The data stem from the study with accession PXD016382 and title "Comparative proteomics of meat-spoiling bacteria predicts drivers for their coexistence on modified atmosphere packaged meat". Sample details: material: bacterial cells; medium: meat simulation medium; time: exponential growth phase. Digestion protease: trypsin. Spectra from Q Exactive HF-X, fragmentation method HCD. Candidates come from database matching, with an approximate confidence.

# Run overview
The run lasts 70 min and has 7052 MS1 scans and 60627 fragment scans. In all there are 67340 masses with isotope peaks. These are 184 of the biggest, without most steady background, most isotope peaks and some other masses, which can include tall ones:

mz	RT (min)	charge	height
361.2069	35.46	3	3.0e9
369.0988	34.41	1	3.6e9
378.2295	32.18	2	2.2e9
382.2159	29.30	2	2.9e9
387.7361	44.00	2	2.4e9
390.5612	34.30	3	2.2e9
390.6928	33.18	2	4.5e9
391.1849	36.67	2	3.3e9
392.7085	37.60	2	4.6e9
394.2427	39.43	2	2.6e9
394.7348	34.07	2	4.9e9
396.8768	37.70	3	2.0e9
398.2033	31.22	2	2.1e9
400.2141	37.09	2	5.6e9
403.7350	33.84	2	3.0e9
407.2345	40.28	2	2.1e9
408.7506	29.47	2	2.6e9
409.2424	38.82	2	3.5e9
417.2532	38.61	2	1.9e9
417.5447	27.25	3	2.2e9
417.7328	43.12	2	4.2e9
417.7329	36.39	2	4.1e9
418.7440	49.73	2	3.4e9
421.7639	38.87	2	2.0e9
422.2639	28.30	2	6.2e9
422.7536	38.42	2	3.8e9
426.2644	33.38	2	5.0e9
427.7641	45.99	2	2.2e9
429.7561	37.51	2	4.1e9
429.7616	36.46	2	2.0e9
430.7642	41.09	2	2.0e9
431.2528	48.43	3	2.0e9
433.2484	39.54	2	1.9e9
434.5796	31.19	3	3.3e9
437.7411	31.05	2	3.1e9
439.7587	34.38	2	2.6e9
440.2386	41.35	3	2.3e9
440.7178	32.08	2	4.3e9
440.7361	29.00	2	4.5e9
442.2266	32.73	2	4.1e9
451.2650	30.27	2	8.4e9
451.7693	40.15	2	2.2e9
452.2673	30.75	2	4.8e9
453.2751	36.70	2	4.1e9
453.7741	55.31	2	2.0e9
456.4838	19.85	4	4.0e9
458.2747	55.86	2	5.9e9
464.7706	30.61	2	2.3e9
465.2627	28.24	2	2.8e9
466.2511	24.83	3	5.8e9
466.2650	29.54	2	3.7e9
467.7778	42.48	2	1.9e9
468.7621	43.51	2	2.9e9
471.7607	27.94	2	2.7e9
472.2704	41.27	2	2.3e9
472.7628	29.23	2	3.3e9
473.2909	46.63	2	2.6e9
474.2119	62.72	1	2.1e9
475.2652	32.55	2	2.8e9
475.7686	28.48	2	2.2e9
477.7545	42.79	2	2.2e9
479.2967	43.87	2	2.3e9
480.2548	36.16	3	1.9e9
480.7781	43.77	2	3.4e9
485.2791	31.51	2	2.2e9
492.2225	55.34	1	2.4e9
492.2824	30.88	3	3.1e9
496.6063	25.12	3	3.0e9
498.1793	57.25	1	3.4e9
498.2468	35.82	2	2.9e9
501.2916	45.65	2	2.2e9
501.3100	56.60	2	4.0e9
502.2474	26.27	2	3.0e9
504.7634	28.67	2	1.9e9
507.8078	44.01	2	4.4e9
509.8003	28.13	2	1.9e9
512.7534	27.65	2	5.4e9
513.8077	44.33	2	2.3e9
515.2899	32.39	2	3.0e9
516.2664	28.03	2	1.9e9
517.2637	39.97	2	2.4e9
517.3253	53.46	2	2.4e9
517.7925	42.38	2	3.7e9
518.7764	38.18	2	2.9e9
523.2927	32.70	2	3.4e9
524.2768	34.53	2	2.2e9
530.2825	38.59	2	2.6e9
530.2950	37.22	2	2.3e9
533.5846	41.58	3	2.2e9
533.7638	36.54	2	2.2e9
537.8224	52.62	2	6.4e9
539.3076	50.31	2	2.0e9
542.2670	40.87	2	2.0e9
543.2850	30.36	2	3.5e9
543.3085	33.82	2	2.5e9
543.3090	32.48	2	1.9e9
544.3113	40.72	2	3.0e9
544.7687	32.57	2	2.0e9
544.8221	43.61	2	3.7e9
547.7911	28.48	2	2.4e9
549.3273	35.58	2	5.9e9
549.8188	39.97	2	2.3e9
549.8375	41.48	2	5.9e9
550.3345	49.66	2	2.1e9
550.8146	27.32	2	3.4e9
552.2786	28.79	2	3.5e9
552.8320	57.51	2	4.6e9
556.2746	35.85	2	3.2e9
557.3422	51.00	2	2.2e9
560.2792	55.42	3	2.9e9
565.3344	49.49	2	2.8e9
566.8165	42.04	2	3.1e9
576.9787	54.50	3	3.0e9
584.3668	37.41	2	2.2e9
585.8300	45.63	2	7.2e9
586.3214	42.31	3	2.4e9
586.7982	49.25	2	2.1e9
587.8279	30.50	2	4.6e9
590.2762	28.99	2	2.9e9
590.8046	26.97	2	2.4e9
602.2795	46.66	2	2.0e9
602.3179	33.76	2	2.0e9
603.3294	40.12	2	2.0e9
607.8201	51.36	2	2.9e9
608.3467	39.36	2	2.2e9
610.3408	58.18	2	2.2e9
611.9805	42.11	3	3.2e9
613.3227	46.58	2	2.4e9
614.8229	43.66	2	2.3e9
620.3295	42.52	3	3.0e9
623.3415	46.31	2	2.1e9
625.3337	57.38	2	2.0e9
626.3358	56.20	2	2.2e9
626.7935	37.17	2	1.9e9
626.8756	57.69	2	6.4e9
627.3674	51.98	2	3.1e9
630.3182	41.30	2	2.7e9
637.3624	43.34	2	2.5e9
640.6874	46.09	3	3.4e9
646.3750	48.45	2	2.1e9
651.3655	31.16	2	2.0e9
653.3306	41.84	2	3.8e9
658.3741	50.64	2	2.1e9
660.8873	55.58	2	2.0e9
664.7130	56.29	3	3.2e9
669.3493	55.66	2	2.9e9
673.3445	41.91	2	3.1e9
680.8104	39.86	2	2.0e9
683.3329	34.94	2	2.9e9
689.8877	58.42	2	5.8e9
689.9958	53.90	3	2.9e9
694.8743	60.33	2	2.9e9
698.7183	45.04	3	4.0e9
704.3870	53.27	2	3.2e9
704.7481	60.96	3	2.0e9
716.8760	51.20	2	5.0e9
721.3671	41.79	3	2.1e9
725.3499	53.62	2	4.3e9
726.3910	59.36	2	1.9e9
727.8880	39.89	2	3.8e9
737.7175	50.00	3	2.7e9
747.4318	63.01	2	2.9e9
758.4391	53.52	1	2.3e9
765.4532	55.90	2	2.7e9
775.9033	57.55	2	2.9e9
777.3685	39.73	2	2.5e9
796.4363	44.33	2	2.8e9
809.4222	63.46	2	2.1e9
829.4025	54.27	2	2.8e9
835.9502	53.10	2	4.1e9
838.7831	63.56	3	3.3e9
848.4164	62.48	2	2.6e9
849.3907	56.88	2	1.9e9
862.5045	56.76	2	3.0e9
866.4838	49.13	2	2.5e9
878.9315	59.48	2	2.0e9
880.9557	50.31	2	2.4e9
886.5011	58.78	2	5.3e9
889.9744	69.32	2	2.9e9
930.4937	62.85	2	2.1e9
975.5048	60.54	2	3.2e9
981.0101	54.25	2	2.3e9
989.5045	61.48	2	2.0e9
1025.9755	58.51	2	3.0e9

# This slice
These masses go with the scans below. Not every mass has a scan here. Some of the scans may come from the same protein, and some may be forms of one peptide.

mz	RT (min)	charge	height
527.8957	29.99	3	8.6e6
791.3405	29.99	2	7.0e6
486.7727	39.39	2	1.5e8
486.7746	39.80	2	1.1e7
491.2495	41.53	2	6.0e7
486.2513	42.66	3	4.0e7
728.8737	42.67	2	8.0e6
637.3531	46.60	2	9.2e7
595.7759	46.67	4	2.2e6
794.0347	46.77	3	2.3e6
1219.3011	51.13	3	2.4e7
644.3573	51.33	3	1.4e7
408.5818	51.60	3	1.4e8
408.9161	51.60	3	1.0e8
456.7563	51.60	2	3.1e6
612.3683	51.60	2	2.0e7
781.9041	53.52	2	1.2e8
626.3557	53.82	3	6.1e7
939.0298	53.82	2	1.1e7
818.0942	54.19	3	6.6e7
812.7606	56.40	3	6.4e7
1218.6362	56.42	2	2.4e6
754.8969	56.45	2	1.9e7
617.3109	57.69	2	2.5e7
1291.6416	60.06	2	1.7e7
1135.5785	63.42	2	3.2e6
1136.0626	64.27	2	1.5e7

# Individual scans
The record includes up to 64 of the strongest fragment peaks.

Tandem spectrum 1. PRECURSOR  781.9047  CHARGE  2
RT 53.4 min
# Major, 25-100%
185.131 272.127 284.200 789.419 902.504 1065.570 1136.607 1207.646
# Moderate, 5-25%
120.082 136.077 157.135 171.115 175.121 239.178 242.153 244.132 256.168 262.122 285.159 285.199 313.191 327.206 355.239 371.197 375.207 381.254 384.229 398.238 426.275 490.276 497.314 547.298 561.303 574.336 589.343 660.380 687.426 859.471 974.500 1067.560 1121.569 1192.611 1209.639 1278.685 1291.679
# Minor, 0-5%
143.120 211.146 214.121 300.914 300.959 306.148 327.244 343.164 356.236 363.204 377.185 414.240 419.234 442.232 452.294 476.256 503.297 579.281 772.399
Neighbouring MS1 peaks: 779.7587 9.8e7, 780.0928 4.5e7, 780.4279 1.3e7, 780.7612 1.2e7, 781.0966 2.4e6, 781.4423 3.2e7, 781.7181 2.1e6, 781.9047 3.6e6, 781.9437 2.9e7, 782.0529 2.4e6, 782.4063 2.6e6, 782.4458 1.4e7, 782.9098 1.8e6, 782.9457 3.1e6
Possible sequences:
#1 DGVVAFDGDIASLQR	firm
Peak assignments: {"y1": 175.12, "y4": 503.30, "y5": 574.34, "y6": 687.43, "y8": 859.47, "y9": 974.50, "y10": 1121.57, "y11": 1192.61, "y12": 1291.68, "b3": 272.13, "b4": 371.20, "b5": 442.23, "a3": 244.13, "a5": 414.24, "immonium F": 120.08}
Likely co-fragmented peptide: IAVAAAYLPLSESTR (2+), giving b2 185.13, b3 284.20, b4 355.24, y3 363.20, b5 426.28, b6 497.31, y5 579.28, b7 660.38, y7 789.42, y8 902.50, y9 1065.57, y10 1136.61, y11 1207.65, y12 1278.69

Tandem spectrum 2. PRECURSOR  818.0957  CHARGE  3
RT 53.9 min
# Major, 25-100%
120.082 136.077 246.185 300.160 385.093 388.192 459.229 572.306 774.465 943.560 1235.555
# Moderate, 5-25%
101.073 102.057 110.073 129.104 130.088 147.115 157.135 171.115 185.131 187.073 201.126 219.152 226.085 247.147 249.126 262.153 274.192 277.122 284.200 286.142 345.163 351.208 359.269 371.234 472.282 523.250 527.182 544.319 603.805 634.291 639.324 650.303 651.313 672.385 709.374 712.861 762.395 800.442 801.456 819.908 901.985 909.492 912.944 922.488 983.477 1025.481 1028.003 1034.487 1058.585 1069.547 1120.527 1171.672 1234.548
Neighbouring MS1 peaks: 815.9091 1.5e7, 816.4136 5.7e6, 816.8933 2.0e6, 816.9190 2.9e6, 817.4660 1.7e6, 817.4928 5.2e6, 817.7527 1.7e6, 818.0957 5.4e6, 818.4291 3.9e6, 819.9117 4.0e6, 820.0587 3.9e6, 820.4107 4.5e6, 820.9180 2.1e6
Possible sequences:
#1 VFM(+15.99)GAQPEEYIIDPDTELLKK	good
Peak assignments: {"y1": 147.12, "y8": 943.56, "y8++": 472.28, "y9": 1058.59, "y10": 1171.67, "y15++": 901.99, "b2": 247.15, "b6": 650.30, "y1-H2O": 129.10, "y1-NH3": 130.09, "a2": 219.15, "immonium Q": 101.07, "immonium E": 102.06, "immonium F": 120.08, "immonium Y": 136.08}

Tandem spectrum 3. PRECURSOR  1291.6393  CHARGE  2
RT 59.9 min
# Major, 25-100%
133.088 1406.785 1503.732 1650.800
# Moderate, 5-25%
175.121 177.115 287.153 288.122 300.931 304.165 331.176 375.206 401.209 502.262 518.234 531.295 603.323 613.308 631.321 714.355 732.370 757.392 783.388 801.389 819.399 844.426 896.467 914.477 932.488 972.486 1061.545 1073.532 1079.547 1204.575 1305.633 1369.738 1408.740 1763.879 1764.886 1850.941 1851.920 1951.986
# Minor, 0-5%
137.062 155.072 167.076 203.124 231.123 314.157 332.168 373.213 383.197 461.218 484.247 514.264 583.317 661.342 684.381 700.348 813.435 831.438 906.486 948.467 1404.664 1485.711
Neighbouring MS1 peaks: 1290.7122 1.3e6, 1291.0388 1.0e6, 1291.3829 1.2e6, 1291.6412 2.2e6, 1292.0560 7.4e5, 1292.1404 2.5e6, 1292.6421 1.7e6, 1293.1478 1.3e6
Possible sequences:
#1 MVTEGITSLFPTTMTQSPENIER	firm
Peak assignments: {"y1": 175.12, "y2": 304.17, "y4": 531.30, "y6": 757.39, "y7": 844.43, "y8": 972.49, "y9": 1073.53, "y10": 1204.58, "y11": 1305.63, "y13": 1503.73, "y14": 1650.80, "y15": 1763.88, "y17": 1951.99, "y19++": 1061.55, "b2": 231.12, "b3": 332.17, "b4": 461.22, "b5": 518.23, "b6": 631.32, "b7": 732.37, "b8": 819.40, "b9": 932.49, "b10": 1079.55, "y4-NH3": 514.26, "y13-H2O": 1485.71, "b3-H2O": 314.16, "b6-H2O": 613.31, "b7-H2O": 714.36, "b8-H2O": 801.39, "b9-H2O": 914.48, "a2": 203.12, "a6": 603.32, "internal TEG": 288.12, "internal TEGI": 401.21, "y15 13C": 1764.89}

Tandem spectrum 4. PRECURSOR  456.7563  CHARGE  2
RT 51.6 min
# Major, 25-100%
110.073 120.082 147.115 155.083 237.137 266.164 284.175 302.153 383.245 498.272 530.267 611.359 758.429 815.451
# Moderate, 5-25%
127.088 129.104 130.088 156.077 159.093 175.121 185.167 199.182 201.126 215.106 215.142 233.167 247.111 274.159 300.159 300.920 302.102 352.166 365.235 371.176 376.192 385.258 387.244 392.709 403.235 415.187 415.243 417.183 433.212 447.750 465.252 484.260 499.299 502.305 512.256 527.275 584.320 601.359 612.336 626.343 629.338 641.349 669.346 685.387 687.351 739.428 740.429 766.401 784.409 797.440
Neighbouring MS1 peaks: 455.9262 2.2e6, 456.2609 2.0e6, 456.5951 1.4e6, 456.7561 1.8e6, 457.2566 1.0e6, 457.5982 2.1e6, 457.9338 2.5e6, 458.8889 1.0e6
Possible sequences:
#1 PGFIDVHK	firm
Peak assignments: {"y1": 147.12, "y2": 284.18, "y3": 383.25, "y4": 498.27, "y5": 611.36, "y6": 758.43, "y7": 815.45, "b2": 155.08, "b3": 302.15, "b4": 415.24, "b5": 530.27, "b6": 629.34, "b7": 766.40, "y1-H2O": 129.10, "y1-NH3": 130.09, "y2-H2O": 266.16, "y3-H2O": 365.24, "y7-H2O": 797.44, "b5-H2O": 512.26, "a2": 127.09, "a3": 274.16, "a4": 387.24, "p-H2O++": 447.75, "internal DV": 215.11, "internal VH": 237.14, "internal DVH": 352.17, "internal FID": 376.19, "internal GFID": 433.21, "internal IDVH": 465.25, "immonium H": 110.07, "immonium F": 120.08}

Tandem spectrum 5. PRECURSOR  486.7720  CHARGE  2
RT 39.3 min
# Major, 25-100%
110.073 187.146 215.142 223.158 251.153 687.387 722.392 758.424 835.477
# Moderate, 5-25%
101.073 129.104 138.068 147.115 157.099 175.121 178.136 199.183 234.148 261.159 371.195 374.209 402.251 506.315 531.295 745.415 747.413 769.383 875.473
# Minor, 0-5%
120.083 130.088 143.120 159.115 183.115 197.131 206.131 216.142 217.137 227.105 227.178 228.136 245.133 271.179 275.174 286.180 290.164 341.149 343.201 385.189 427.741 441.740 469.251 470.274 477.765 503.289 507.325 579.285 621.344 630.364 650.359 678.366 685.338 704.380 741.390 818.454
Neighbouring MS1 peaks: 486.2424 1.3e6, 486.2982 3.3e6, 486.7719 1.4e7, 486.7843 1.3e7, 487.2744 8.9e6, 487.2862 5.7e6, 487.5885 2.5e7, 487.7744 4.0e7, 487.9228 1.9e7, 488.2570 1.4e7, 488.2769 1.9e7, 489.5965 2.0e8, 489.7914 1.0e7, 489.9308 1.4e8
Possible sequences:
#1 HITDAFIR	firm
Peak assignments: {"y1": 175.12, "y4": 506.32, "y5": 621.34, "y6": 722.39, "y7": 835.48, "b2": 251.15, "b6": 685.34, "y2-NH3": 271.18, "y6-H2O": 704.38, "y7-NH3": 818.45, "a2": 223.16, "p-H2O++": 477.77, "immonium H": 110.07, "immonium F": 120.08}

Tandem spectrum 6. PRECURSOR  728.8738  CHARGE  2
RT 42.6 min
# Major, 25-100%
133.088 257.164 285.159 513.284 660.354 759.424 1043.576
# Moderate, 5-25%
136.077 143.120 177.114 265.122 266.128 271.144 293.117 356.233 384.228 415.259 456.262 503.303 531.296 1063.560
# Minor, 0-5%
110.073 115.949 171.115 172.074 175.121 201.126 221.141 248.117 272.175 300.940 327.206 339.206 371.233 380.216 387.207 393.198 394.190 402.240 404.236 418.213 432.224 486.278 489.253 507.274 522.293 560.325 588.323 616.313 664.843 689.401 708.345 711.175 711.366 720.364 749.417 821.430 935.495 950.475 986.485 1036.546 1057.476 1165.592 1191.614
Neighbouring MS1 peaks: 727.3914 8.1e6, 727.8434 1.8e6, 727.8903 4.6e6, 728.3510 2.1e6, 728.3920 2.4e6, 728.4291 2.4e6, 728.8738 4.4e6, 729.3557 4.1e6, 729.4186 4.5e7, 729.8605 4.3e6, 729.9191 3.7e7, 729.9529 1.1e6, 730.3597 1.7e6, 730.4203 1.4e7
Possible sequences:
#1 GAHQLELVTDSMR	good
Peak assignments: {"y1": 175.12, "y3": 393.20, "y6": 708.35, "y7": 821.43, "y8": 950.48, "y9": 1063.56, "y10": 1191.61, "y11++": 664.84, "b3": 266.13, "b4": 394.19, "b5": 507.27, "b3-H2O": 248.12, "p-NH3++": 720.36, "immonium H": 110.07}

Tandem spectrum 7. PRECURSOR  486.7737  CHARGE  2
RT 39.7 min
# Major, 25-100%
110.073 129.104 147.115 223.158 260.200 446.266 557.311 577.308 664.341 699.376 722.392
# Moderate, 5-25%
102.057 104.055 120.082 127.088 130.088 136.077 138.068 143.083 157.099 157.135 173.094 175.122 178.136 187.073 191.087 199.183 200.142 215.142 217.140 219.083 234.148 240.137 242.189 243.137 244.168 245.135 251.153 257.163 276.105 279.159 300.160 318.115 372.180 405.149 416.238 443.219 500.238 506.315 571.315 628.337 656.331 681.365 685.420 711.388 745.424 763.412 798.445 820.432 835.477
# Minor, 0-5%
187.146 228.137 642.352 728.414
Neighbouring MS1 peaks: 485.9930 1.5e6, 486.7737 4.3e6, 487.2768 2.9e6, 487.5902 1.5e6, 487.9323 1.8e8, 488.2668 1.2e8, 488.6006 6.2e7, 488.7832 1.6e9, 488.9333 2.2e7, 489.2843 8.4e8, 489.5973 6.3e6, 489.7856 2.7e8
Same precursor as scan 5 and at about the same time. Shared peaks include that scan's b2, y1, y4, y6 and y7.
Possible sequences:
#1 HITDAFIR	firm
Peak assignments: {"y1": 175.12, "y4": 506.32, "y6": 722.39, "y7": 835.48, "b2": 251.15, "a2": 223.16, "immonium H": 110.07, "immonium F": 120.08}

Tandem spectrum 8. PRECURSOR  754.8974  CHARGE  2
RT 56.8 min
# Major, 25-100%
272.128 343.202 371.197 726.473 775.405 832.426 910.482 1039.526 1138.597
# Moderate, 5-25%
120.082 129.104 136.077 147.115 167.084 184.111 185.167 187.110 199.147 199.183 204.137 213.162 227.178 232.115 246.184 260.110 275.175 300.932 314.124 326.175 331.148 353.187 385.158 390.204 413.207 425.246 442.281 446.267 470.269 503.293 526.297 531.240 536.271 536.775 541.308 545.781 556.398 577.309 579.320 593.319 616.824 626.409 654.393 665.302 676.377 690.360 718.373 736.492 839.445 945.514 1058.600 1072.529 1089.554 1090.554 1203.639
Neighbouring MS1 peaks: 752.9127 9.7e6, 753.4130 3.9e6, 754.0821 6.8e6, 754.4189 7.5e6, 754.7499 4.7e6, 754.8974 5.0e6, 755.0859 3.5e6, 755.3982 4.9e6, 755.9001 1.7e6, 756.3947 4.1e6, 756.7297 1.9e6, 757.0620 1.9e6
Possible sequences:
#1 VGDVVEAYVMAEVK	firm
Peak assignments: {"y1": 147.12, "y2": 246.18, "y4": 446.27, "y5": 577.31, "y6": 676.38, "y7": 839.45, "y8": 910.48, "y9": 1039.53, "y10": 1138.60, "b3": 272.13, "b4": 371.20, "b5": 470.27, "b4-H2O": 353.19, "a2": 129.10, "a4": 343.20, "immonium Y": 136.08}
Likely co-fragmented peptide: QMAAFKPDTVILLGGGSALDAGK (3+), giving y2 204.14, b2 260.11, y3 275.18, b3 331.15, y4 390.20, y9 775.41, y10 832.43, y11 945.51, y12 1058.60, b10 1089.55

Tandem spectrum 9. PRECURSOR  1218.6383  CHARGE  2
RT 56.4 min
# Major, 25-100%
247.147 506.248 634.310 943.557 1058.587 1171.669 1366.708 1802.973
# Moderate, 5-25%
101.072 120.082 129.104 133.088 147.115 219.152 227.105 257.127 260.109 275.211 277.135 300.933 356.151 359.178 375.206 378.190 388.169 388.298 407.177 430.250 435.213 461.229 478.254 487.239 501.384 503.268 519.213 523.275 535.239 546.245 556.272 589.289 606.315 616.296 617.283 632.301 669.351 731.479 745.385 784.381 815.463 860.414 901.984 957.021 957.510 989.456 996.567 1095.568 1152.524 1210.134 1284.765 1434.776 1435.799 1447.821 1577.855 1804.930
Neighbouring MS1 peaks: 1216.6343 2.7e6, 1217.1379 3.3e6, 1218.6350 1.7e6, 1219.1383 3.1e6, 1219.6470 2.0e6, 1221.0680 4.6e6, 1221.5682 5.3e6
Compared with scan 2, this peptide measures about 16.00 Da lighter. The peaks in common include scan 2's b2, y1, y8, y9, y10 and y15++. Shifted by that mass: scan 2's b6 to 634.31.
Possible sequences:
#1 VFMGAQPEEYIIDPDTELLKK	firm
Peak assignments: {"y1": 147.12, "y2": 275.21, "y3": 388.30, "y4": 501.38, "y6": 731.48, "y8": 943.56, "y9": 1058.59, "y10": 1171.67, "y11": 1284.77, "y12": 1447.82, "y15": 1802.97, "y15++": 901.98, "y19++": 1095.57, "b2": 247.15, "b3": 378.19, "b4": 435.21, "b5": 506.25, "b6": 634.31, "b8": 860.41, "b9": 989.46, "b10": 1152.52, "y1-H2O": 129.10, "y16-H2O++": 957.02, "y16-NH3++": 957.51, "b6-H2O": 616.30, "b6-NH3": 617.28, "a2": 219.15, "a5": 478.25, "a6": 606.32, "p-NH3++": 1210.13, "internal PE": 227.11, "internal GAQ": 257.13, "internal MGA": 260.11, "internal PEE": 356.15, "internal MGAQ": 388.17, "internal PEEY": 519.21, "internal PDTEL": 556.27, "internal PEEYI": 632.30, "internal PDTELL": 669.35, "internal PEEYII": 745.39, "immonium Q": 101.07, "immonium F": 120.08}

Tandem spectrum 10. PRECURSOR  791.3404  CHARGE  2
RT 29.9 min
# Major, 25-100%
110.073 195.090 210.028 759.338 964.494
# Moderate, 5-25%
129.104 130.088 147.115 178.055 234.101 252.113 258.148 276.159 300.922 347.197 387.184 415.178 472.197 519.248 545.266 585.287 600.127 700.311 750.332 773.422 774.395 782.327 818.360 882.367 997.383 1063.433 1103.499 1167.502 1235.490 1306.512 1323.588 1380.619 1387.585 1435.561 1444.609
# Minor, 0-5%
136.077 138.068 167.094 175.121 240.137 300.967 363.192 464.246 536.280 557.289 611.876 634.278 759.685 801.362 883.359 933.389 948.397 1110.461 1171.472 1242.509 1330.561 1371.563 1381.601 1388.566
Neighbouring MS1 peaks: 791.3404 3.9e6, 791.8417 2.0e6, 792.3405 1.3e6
Possible sequences:
#1 HGGYGLDTM(+15.99)DGDAEK	firm
Peak assignments: {"y1": 147.12, "y2": 276.16, "y3": 347.20, "y5": 519.25, "y6": 634.28, "y8": 882.37, "y9": 997.38, "y10": 1110.46, "y11": 1167.50, "y12": 1330.56, "y13": 1387.59, "y14": 1444.61, "b2": 195.09, "b3": 252.11, "b4": 415.18, "b5": 472.20, "b6": 585.29, "b7": 700.31, "b8": 801.36, "b9": 948.40, "b10": 1063.43, "b12": 1235.49, "b13": 1306.51, "b14": 1435.56, "y1-H2O": 129.10, "y1-NH3": 130.09, "y2-H2O": 258.15, "y8-CH4SO": 818.36, "y9-CH4SO": 933.39, "y11-CH4SO": 1103.50, "y13-CH4SO": 1323.59, "b3-H2O": 234.10, "b12-CH4SO": 1171.47, "b14-CH4SO": 1371.56, "a2": 167.09, "a4": 387.18, "a6": 557.29, "p-CH4SO++": 759.34, "p-H2O++": 782.33, "immonium H": 110.07, "immonium Y": 136.08}

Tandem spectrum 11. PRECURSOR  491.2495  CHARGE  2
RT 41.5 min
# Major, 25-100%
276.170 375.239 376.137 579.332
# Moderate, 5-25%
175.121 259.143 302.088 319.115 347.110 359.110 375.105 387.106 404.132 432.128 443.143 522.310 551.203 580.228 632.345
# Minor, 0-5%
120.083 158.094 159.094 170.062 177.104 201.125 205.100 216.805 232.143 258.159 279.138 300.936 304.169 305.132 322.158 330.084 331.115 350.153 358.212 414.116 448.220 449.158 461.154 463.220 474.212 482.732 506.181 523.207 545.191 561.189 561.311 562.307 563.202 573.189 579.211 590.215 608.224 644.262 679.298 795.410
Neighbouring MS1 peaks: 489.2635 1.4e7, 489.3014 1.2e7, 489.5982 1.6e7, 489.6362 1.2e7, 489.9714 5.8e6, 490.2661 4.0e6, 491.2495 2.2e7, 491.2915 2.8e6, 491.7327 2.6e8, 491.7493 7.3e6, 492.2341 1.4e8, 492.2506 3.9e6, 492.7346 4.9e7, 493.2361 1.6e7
Possible sequences:
#1 WYALSGER	good
Peak assignments: {"y1": 175.12, "y2": 304.17, "y4": 448.22, "y5": 561.31, "y6": 632.35, "y7": 795.41, "b2": 350.15, "y1-NH3": 158.09, "a2": 322.16, "p-NH3++": 482.73, "immonium W": 159.09}

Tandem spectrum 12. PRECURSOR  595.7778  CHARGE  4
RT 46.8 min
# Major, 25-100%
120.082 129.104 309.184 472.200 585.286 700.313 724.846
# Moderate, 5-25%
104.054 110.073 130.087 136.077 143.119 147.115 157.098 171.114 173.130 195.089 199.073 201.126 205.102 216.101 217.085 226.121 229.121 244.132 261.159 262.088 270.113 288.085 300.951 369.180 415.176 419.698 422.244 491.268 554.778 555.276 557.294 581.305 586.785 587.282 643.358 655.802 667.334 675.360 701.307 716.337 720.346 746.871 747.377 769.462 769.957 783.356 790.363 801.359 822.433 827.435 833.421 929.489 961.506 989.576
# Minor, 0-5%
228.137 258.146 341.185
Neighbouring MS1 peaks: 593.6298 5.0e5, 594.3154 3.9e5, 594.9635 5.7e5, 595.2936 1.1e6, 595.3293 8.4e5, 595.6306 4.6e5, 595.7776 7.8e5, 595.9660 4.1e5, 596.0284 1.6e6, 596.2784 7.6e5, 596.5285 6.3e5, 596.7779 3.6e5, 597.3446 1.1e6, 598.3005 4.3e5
Relative to scan 10, this peptide measures about 798.42 Da heavier. The peaks in common include that scan's b2, b4, b5, b6, b7, b8 and y1.
Possible sequences:
#1 HGGYGLDTMDGDAEKLNDMVNK	firm
Peak assignments: {"y1": 147.12, "y2": 261.16, "y4": 491.27, "y6": 720.35, "y7": 833.42, "y10++": 581.31, "y12++": 667.33, "y13++": 724.85, "y14++": 790.36, "b2": 195.09, "b4": 415.18, "b5": 472.20, "b6": 585.29, "b7": 700.31, "b8": 801.36, "y1-H2O": 129.10, "y1-NH3": 130.09, "y2-NH3": 244.13, "y13-NH3++": 716.34, "b8-H2O": 783.36, "internal GL-CO": 143.12, "internal GL": 171.11, "internal DT-H2O": 199.07, "internal LD-CO": 201.13, "internal DT": 217.09, "internal LN": 228.14, "internal LD": 229.12, "internal EK": 258.15, "internal DGD": 288.09, "immonium M": 104.05, "immonium H": 110.07, "immonium Y": 136.08}

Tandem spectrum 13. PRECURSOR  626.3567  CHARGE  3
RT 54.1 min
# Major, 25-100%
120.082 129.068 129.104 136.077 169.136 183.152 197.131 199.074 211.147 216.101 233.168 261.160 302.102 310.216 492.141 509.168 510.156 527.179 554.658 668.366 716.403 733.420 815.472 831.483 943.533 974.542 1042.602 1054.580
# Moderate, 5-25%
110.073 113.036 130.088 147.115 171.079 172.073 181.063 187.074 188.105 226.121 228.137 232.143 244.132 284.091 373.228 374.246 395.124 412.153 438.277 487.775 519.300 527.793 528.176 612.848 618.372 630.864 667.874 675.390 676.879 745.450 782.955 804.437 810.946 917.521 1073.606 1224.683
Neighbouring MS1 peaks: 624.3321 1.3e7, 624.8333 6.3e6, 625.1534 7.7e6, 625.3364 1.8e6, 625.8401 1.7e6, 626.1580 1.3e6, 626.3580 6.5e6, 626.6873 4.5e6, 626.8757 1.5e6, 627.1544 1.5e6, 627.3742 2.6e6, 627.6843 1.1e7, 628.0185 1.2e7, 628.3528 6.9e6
Possible sequences:
#1 TNPVIQGIHLEGPFINK	firm
Peak assignments: {"y1": 147.12, "y2": 261.16, "y3": 374.25, "y5": 618.37, "y6": 675.39, "y7": 804.44, "y8": 917.52, "y9": 1054.58, "y9++": 527.79, "y11": 1224.68, "y11++": 612.85, "y12++": 676.88, "y13++": 733.42, "y14++": 782.96, "y15++": 831.48, "y15+++": 554.66, "b2": 216.10, "y1-H2O": 129.10, "y1-NH3": 130.09, "y2-NH3": 244.13, "y12-H2O++": 667.87, "y12-NH3++": 668.37, "b2-NH3": 199.07, "a2": 188.11, "immonium H": 110.07, "immonium F": 120.08}
Likely co-fragmented peptide: PIVQVELLEGR (2+), giving b2 211.15, y2 232.14, b3 310.22, b4 438.28, y6 716.40, y7 815.47, y8 943.53, y9 1042.60

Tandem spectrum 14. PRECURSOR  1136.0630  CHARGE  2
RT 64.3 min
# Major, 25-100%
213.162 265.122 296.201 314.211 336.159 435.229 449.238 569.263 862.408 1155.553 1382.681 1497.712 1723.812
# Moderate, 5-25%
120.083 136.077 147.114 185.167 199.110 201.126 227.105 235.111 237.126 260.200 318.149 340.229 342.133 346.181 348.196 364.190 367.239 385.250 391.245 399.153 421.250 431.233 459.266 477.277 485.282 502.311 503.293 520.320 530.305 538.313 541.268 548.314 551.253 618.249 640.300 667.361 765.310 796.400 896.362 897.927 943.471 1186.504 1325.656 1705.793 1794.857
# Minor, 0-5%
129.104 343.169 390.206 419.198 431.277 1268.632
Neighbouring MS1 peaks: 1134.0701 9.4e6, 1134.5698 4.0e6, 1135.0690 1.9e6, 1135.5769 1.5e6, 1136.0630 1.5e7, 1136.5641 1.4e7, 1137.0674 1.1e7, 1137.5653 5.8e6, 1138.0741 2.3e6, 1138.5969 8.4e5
Possible sequences:
#1 LVTYAPEN(+0.98)GGLPDFEEFMLK	tentative
#2 LVTYAPEN(+0.98)GGIPDFEEFMLK	tentative
Peak assignments (first sequence): {"y1": 147.11, "y2": 260.20, "y3": 391.25, "y4": 538.31, "y5": 667.36, "y6": 796.40, "y7": 943.47, "y9": 1155.55, "y10": 1268.63, "y11": 1325.66, "y12": 1382.68, "y13": 1497.71, "y15": 1723.81, "y15++": 862.41, "y16": 1794.86, "y16++": 897.93, "b2": 213.16, "b3": 314.21, "b4": 477.28, "b5": 548.31, "y1-H2O": 129.10, "y15-H2O": 1705.79, "b3-H2O": 296.20, "b4-H2O": 459.27, "b5-H2O": 530.31, "a2": 185.17, "a5": 520.32, "internal PE-CO": 199.11, "internal VT": 201.13, "internal PE": 227.11, "internal YA": 235.11, "internal TY-CO": 237.13, "internal TY": 265.12, "internal TYA-H2O": 318.15, "internal TYA": 336.16, "internal PEN(+0.98)": 342.13, "internal VTY-H2O": 346.18, "internal VTY": 364.19, "internal PEN(+0.98)G": 399.15, "internal VTYA": 435.23, "internal PEN(+0.98)GGL": 569.26, "internal PDFEE": 618.25, "immonium F": 120.08, "immonium Y": 136.08}

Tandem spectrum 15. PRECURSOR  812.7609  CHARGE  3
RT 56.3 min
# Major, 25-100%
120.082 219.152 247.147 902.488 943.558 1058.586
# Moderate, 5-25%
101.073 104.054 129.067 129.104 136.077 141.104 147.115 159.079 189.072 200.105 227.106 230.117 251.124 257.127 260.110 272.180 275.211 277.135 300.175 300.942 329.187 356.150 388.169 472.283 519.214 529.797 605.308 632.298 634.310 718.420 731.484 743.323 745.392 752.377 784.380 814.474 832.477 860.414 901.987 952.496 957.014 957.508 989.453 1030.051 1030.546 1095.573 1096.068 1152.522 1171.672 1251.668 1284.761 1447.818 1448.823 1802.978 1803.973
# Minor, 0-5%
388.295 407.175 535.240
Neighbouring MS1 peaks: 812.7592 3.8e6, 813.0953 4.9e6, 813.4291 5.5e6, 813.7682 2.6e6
The same neutral mass as scan 9, at another charge and at about the same time. The peaks in common include that scan's y8, y9, y10, y11, y12, y15, y15++ and y19++.
Possible sequences:
#1 VFMGAQPEEYIIDPDTELLKK	firm
Peak assignments: {"y1": 147.12, "y2": 275.21, "y3": 388.30, "y8": 943.56, "y8++": 472.28, "y9": 1058.59, "y9++": 529.80, "y10": 1171.67, "y11": 1284.76, "y12": 1447.82, "y15": 1802.98, "y15++": 901.99, "y18++": 1030.05, "y19++": 1095.57, "b2": 247.15, "b6": 634.31, "b8": 860.41, "b9": 989.45, "b10": 1152.52, "y1-H2O": 129.10, "y16-H2O++": 957.01, "y16-NH3++": 957.51, "a2": 219.15, "internal GA": 129.07, "internal MG": 189.07, "internal AQ": 200.11, "internal PE": 227.11, "internal GAQ": 257.13, "internal MGA": 260.11, "internal PEE": 356.15, "internal MGAQ": 388.17, "internal PEEY": 519.21, "internal PEEYI": 632.30, "immonium Q": 101.07, "immonium M": 104.05, "immonium F": 120.08, "immonium Y": 136.08, "y15++ 13C": 902.49, "y18++ 13C": 1030.55, "y12 13C": 1448.82, "y15 13C": 1803.97}

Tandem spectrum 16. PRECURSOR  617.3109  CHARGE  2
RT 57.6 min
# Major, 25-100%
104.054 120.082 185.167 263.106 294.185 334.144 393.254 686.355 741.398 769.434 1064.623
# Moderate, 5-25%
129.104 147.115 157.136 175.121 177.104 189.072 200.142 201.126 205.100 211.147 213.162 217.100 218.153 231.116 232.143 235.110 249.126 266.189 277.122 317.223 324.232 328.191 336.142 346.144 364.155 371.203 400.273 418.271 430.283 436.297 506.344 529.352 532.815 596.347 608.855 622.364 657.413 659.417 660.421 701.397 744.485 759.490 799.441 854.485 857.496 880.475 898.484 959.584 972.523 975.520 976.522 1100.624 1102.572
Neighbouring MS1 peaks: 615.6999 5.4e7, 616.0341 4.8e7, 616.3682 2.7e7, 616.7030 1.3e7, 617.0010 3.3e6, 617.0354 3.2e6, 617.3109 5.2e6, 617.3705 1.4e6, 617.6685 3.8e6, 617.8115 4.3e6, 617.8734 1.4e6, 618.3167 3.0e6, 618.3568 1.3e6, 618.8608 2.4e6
Possible sequences:
#1 MGFEFGFTVAK	firm
Peak assignments: {"y1": 147.12, "y2": 218.15, "y3": 317.22, "y4": 418.27, "y6": 622.36, "y7": 769.43, "y8": 898.48, "y10": 1102.57, "b2": 189.07, "b3": 336.14, "y1-H2O": 129.10, "y2-H2O": 200.14, "y2-NH3": 201.13, "y8-H2O": 880.48, "internal GFE": 334.14, "immonium M": 104.05, "immonium F": 120.08}

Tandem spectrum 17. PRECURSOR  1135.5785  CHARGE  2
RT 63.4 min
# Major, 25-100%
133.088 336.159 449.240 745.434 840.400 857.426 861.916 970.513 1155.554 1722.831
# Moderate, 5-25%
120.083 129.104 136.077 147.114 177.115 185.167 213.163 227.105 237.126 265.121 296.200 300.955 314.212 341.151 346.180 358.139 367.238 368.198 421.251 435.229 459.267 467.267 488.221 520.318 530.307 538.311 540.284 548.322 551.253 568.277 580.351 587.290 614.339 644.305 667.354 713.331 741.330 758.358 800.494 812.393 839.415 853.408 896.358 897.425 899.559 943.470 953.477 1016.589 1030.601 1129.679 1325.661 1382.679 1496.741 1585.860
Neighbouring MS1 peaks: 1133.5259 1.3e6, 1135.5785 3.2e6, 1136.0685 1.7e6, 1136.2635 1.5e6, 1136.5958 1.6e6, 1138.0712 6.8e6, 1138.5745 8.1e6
Possible sequences:
#1 LVTYAPENGGLPDFEEFMLK	tentative
#2 LVTYAPENGGIPDFEEFMLK	tentative
Peak assignments (first sequence): {"y1": 147.11, "y4": 538.31, "y5": 667.35, "y7": 943.47, "y9": 1155.55, "y11": 1325.66, "y12": 1382.68, "y13": 1496.74, "y15": 1722.83, "y15++": 861.92, "y16++": 897.43, "b2": 213.16, "b3": 314.21, "b5": 548.32, "y1-H2O": 129.10, "y15-NH3++": 853.41, "b3-H2O": 296.20, "b4-H2O": 459.27, "b5-H2O": 530.31, "a2": 185.17, "a5": 520.32, "internal TYA": 336.16, "internal PEN": 341.15, "internal ENGG": 358.14, "internal VTYA": 435.23, "internal PENGGL": 568.28, "immonium F": 120.08, "immonium Y": 136.08}

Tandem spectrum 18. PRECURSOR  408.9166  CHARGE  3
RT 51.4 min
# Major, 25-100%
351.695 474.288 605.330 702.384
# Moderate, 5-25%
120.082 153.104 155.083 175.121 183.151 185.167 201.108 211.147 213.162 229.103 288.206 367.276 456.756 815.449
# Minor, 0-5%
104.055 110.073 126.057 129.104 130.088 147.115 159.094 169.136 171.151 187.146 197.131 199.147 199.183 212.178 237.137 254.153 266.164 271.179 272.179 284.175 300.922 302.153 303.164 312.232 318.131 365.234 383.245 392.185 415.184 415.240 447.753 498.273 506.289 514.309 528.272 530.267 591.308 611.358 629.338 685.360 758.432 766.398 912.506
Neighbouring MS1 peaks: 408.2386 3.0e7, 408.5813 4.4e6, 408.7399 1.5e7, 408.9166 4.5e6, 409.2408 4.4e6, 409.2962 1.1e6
Possible sequences:
#1 LVVPGFIDVHK with an M+1 precursor	firm
Peak assignments: {"y1": 147.12, "y2": 284.18, "y3": 383.25, "y4": 498.27, "y5": 611.36, "y6": 758.43, "y7": 815.45, "y8": 912.51, "y8++": 456.76, "y9++": 506.29, "b2": 213.16, "b3": 312.23, "y1-H2O": 129.10, "y1-NH3": 130.09, "y2-H2O": 266.16, "y3-H2O": 365.23, "y8-H2O++": 447.75, "a2": 185.17, "internal VPG": 254.15, "internal PGF": 302.15, "internal PGFI": 415.24, "internal PGFID": 530.27, "internal PGFIDV": 629.34, "immonium H": 110.07, "immonium F": 120.08}

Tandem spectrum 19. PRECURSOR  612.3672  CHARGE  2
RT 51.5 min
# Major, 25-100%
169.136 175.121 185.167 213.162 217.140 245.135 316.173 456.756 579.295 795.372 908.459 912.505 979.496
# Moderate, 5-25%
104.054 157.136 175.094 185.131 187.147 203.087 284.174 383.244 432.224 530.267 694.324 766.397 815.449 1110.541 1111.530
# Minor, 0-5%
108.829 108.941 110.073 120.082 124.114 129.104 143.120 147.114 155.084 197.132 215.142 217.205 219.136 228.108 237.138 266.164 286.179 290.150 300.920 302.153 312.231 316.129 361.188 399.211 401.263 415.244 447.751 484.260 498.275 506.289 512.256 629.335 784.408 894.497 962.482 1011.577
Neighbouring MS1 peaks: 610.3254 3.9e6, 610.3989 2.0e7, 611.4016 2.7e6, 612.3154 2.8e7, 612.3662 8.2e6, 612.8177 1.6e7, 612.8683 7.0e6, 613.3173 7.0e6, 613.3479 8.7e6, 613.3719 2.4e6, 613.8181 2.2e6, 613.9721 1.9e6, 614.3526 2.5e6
Against scan 4, the neutral mass is about 311.22 Da heavier. The two peak together, so the shorter may have broken off the longer in the ion source. Recurring here: that scan's y1, y2, y3, y4 and y7.
Possible sequences:
#1 LVVPGFIDVHK	firm
Peak assignments: {"y1": 147.11, "y2": 284.17, "y3": 383.24, "y4": 498.28, "y7": 815.45, "y8": 912.51, "y8++": 456.76, "y9": 1011.58, "y9++": 506.29, "b2": 213.16, "b3": 312.23, "y1-H2O": 129.10, "y2-H2O": 266.16, "y8-H2O": 894.50, "y8-H2O++": 447.75, "a2": 185.17, "internal PGF": 302.15, "internal PGFID": 530.27, "internal PGFIDV": 629.34, "immonium H": 110.07, "immonium F": 120.08}

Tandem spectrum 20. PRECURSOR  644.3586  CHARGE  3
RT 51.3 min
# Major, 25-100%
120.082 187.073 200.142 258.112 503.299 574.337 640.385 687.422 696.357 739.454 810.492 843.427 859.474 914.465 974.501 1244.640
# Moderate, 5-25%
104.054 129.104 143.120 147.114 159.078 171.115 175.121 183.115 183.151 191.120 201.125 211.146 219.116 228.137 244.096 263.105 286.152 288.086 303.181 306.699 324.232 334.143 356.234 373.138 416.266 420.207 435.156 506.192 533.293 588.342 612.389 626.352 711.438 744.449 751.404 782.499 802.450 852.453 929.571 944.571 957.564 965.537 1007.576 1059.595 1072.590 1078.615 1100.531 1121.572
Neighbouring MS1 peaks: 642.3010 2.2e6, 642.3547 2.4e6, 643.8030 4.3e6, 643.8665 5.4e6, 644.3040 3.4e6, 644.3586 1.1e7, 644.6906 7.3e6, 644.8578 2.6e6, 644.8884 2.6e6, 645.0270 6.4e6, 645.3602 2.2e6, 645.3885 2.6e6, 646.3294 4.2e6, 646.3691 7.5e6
Against scan 1, this peptide measures about 368.26 Da heavier. Recurring here: that scan's y1, y4, y5, y6, y8, y9 and y10. Shifted by that mass: that scan's b3 to 640.39 (b6 here), b4 to 739.45 (b7 here), b5 to 810.49 (b8 here).
Possible sequences:
#1 VIRDGVVAFDGDIASLQR	firm
Peak assignments: {"y1": 175.12, "y2": 303.18, "y3": 416.27, "y4": 503.30, "y5": 574.34, "y6": 687.42, "y7": 802.45, "y8": 859.47, "y9": 974.50, "y10": 1121.57, "b6": 640.39, "b7": 739.45, "b8": 810.49, "b9": 957.56, "b10": 1072.59, "b12": 1244.64, "y2-NH3": 286.15, "a6": 612.39, "a8": 782.50, "a9": 929.57, "internal VA-CO": 143.12, "internal AS": 159.08, "internal VA": 171.12, "internal SL-H2O": 183.12, "internal AF-CO": 191.12, "internal SL": 201.13, "internal AF": 219.12, "internal FD": 263.11, "internal DGD": 288.09, "internal AFD": 334.14, "internal FDGD": 435.16, "immonium F": 120.08}
Likely co-fragmented peptide: DAGEAFYLNMR (2+), giving b2 187.07, b3 244.10, b4 373.14, y3 420.21, y4 533.29, y5 696.36, y6 843.43, y7 914.47, y9 1100.53

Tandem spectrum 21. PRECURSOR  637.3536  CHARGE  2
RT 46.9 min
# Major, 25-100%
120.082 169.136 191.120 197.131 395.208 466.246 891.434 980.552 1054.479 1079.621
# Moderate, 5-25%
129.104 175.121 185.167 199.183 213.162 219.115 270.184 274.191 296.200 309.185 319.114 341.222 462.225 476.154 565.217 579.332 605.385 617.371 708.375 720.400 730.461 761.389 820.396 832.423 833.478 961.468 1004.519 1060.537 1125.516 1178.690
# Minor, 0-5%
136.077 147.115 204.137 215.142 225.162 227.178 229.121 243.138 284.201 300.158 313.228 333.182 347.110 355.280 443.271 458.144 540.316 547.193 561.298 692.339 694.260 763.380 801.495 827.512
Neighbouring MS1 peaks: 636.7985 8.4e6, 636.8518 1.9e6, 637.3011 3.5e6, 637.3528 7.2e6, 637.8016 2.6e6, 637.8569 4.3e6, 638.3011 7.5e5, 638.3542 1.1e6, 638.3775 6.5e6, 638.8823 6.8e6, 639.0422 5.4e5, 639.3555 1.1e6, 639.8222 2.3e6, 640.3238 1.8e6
Possible sequences:
#1 VGIIAGAMVEEGK	good
Peak assignments: {"y1": 147.12, "y2": 204.14, "y3": 333.18, "y4": 462.23, "y5": 561.30, "y6": 692.34, "y7": 763.38, "y8": 820.40, "y9": 891.43, "y10": 1004.52, "b3": 270.18, "a2": 129.10}

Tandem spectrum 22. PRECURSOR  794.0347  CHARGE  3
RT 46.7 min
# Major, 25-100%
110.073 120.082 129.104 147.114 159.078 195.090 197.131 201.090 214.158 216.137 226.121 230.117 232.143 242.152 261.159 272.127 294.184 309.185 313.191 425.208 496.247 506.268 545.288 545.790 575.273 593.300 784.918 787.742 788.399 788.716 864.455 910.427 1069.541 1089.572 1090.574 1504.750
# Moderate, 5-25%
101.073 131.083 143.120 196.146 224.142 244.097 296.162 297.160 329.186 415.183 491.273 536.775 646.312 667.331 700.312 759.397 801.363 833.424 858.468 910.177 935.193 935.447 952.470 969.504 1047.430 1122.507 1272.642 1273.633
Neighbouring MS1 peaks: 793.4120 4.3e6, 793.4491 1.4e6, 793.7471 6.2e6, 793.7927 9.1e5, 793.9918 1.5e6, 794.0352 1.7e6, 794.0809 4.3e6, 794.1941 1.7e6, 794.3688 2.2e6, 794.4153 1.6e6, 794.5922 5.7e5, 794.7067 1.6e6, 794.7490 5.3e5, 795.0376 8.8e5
Same neutral mass as scan 12, in a different charge state and at about the same time. The peaks in common include that scan's b2, b7, b8, y1, y2, y4, y7 and y12++.
Possible sequences:
#1 HGGYGLDTMDGDAEKLNDMVNK	good
Peak assignments: {"y1": 147.11, "y2": 261.16, "y2++": 131.08, "y4": 491.27, "y7": 833.42, "y9": 1090.57, "y9++": 545.79, "y12++": 667.33, "b2": 195.09, "b7": 700.31, "b8": 801.36, "b10": 1047.43, "y1-H2O": 129.10, "internal GDA": 244.10, "immonium H": 110.07}
Likely co-fragmented peptide: QTVDATLVIAPEDSK (2+), giving b2 230.12, b3 329.19, y5 575.27, y6 646.31, y7 759.40, y8 858.47

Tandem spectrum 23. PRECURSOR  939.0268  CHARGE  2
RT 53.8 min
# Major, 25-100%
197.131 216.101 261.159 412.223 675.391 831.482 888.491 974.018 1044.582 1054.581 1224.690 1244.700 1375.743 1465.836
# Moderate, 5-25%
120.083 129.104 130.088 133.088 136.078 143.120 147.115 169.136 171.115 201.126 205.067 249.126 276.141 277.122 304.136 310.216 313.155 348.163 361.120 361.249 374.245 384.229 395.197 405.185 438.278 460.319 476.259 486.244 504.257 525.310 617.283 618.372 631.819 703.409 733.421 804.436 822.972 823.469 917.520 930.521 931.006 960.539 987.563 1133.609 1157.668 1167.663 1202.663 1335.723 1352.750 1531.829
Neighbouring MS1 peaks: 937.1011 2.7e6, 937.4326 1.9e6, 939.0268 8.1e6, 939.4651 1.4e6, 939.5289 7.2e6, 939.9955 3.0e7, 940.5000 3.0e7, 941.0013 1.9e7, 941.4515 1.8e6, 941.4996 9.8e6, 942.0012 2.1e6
The same neutral mass as scan 13, at another charge and at about the same time. The peaks in common include that scan's y5, y6, y7, y8, y9, y11, y13++ and y15++.
Possible sequences:
#1 TNPVIQGIHLEGPFINK	firm
Peak assignments: {"y1": 147.12, "y2": 261.16, "y3": 374.25, "y5": 618.37, "y6": 675.39, "y7": 804.44, "y8": 917.52, "y9": 1054.58, "y10": 1167.66, "y11": 1224.69, "y12": 1352.75, "y13": 1465.84, "y13++": 733.42, "y15++": 831.48, "b2": 216.10, "b3": 313.16, "b4": 412.22, "b5": 525.31, "b9": 960.54, "b11": 1202.66, "y1-H2O": 129.10, "y1-NH3": 130.09, "y12-NH3": 1335.72, "y15-NH3++": 822.97, "b4-NH3": 395.20, "a4": 384.23, "p-NH3++": 930.52, "internal GI-CO": 143.12, "internal PV-CO": 169.14, "internal GI": 171.12, "internal PV": 197.13, "internal PVI": 310.22, "internal PVIQ": 438.28, "immonium F": 120.08, "y15-NH3++ 13C": 823.47}
Likely co-fragmented peptide: SIM(+15.99)GVMSLGVGQGADVTIK (2+), giving b2 201.13, b3 348.16, y3 361.25, b4 405.19, y4 460.32, b5 504.26, y7 703.41, y9 888.49, y10 987.56, y11 1044.58, y12 1157.67, y13 1244.70, y14 1375.74, y16 1531.83

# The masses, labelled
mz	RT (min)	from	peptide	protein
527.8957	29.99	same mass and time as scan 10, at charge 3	HGGYGLDTM(+15.99)DGDAEK	nagA
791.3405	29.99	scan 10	HGGYGLDTM(+15.99)DGDAEK	nagA
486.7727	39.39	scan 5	HITDAFIR	nagA
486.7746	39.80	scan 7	HITDAFIR	nagA
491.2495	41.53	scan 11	WYALSGER	a variant or close relative of nagA
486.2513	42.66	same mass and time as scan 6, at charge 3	GAHQLELVTDSMR	nagA
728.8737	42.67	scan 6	GAHQLELVTDSMR	nagA
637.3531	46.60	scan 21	VGIIAGAMVEEGK	infB
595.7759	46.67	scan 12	HGGYGLDTMDGDAEKLNDMVNK	nagA
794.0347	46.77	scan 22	HGGYGLDTMDGDAEKLNDMVNK	nagA
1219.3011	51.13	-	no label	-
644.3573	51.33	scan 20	VIRDGVVAFDGDIASLQR	infB
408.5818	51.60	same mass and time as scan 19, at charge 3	LVVPGFIDVHK	nagA
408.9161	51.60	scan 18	LVVPGFIDVHK with an M+1 precursor	nagA
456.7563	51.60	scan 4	PGFIDVHK	nagA
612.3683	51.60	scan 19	LVVPGFIDVHK	nagA
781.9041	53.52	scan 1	DGVVAFDGDIASLQR	infB
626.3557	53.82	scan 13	TNPVIQGIHLEGPFINK	nagA
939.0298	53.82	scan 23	TNPVIQGIHLEGPFINK	nagA
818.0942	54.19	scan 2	VFM(+15.99)GAQPEEYIIDPDTELLKK	nagA
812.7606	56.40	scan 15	VFMGAQPEEYIIDPDTELLKK	nagA
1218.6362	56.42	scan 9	VFMGAQPEEYIIDPDTELLKK	nagA
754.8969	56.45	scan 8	VGDVVEAYVMAEVK	infB
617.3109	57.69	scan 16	MGFEFGFTVAK	infB
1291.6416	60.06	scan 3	MVTEGITSLFPTTMTQSPENIER	nagA
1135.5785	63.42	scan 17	LVTYAPENGGLPDFEEFMLK (I or L uncertain)	nagA
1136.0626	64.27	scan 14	LVTYAPEN(+0.98)GGLPDFEEFMLK (I or L uncertain)	nagA

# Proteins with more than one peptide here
- Scans 1, 8, 16, 20 and 21: 5 peptides of Translation initiation factor IF-2 (infB, A0AB35FX10). These scans cover residues 757-769, 778-795, 805-815 and 821-834 of its 836 residues.
- Scans 2, 3, 4, 5, 6, 7, 9, 10, 11, 12, 13, 14, 15, 17, 18, 19, 22 and 23: 11 peptides of N-acetylglucosamine-6-phosphate deacetylase (nagA, A0AB35G2M3) or of its close relatives.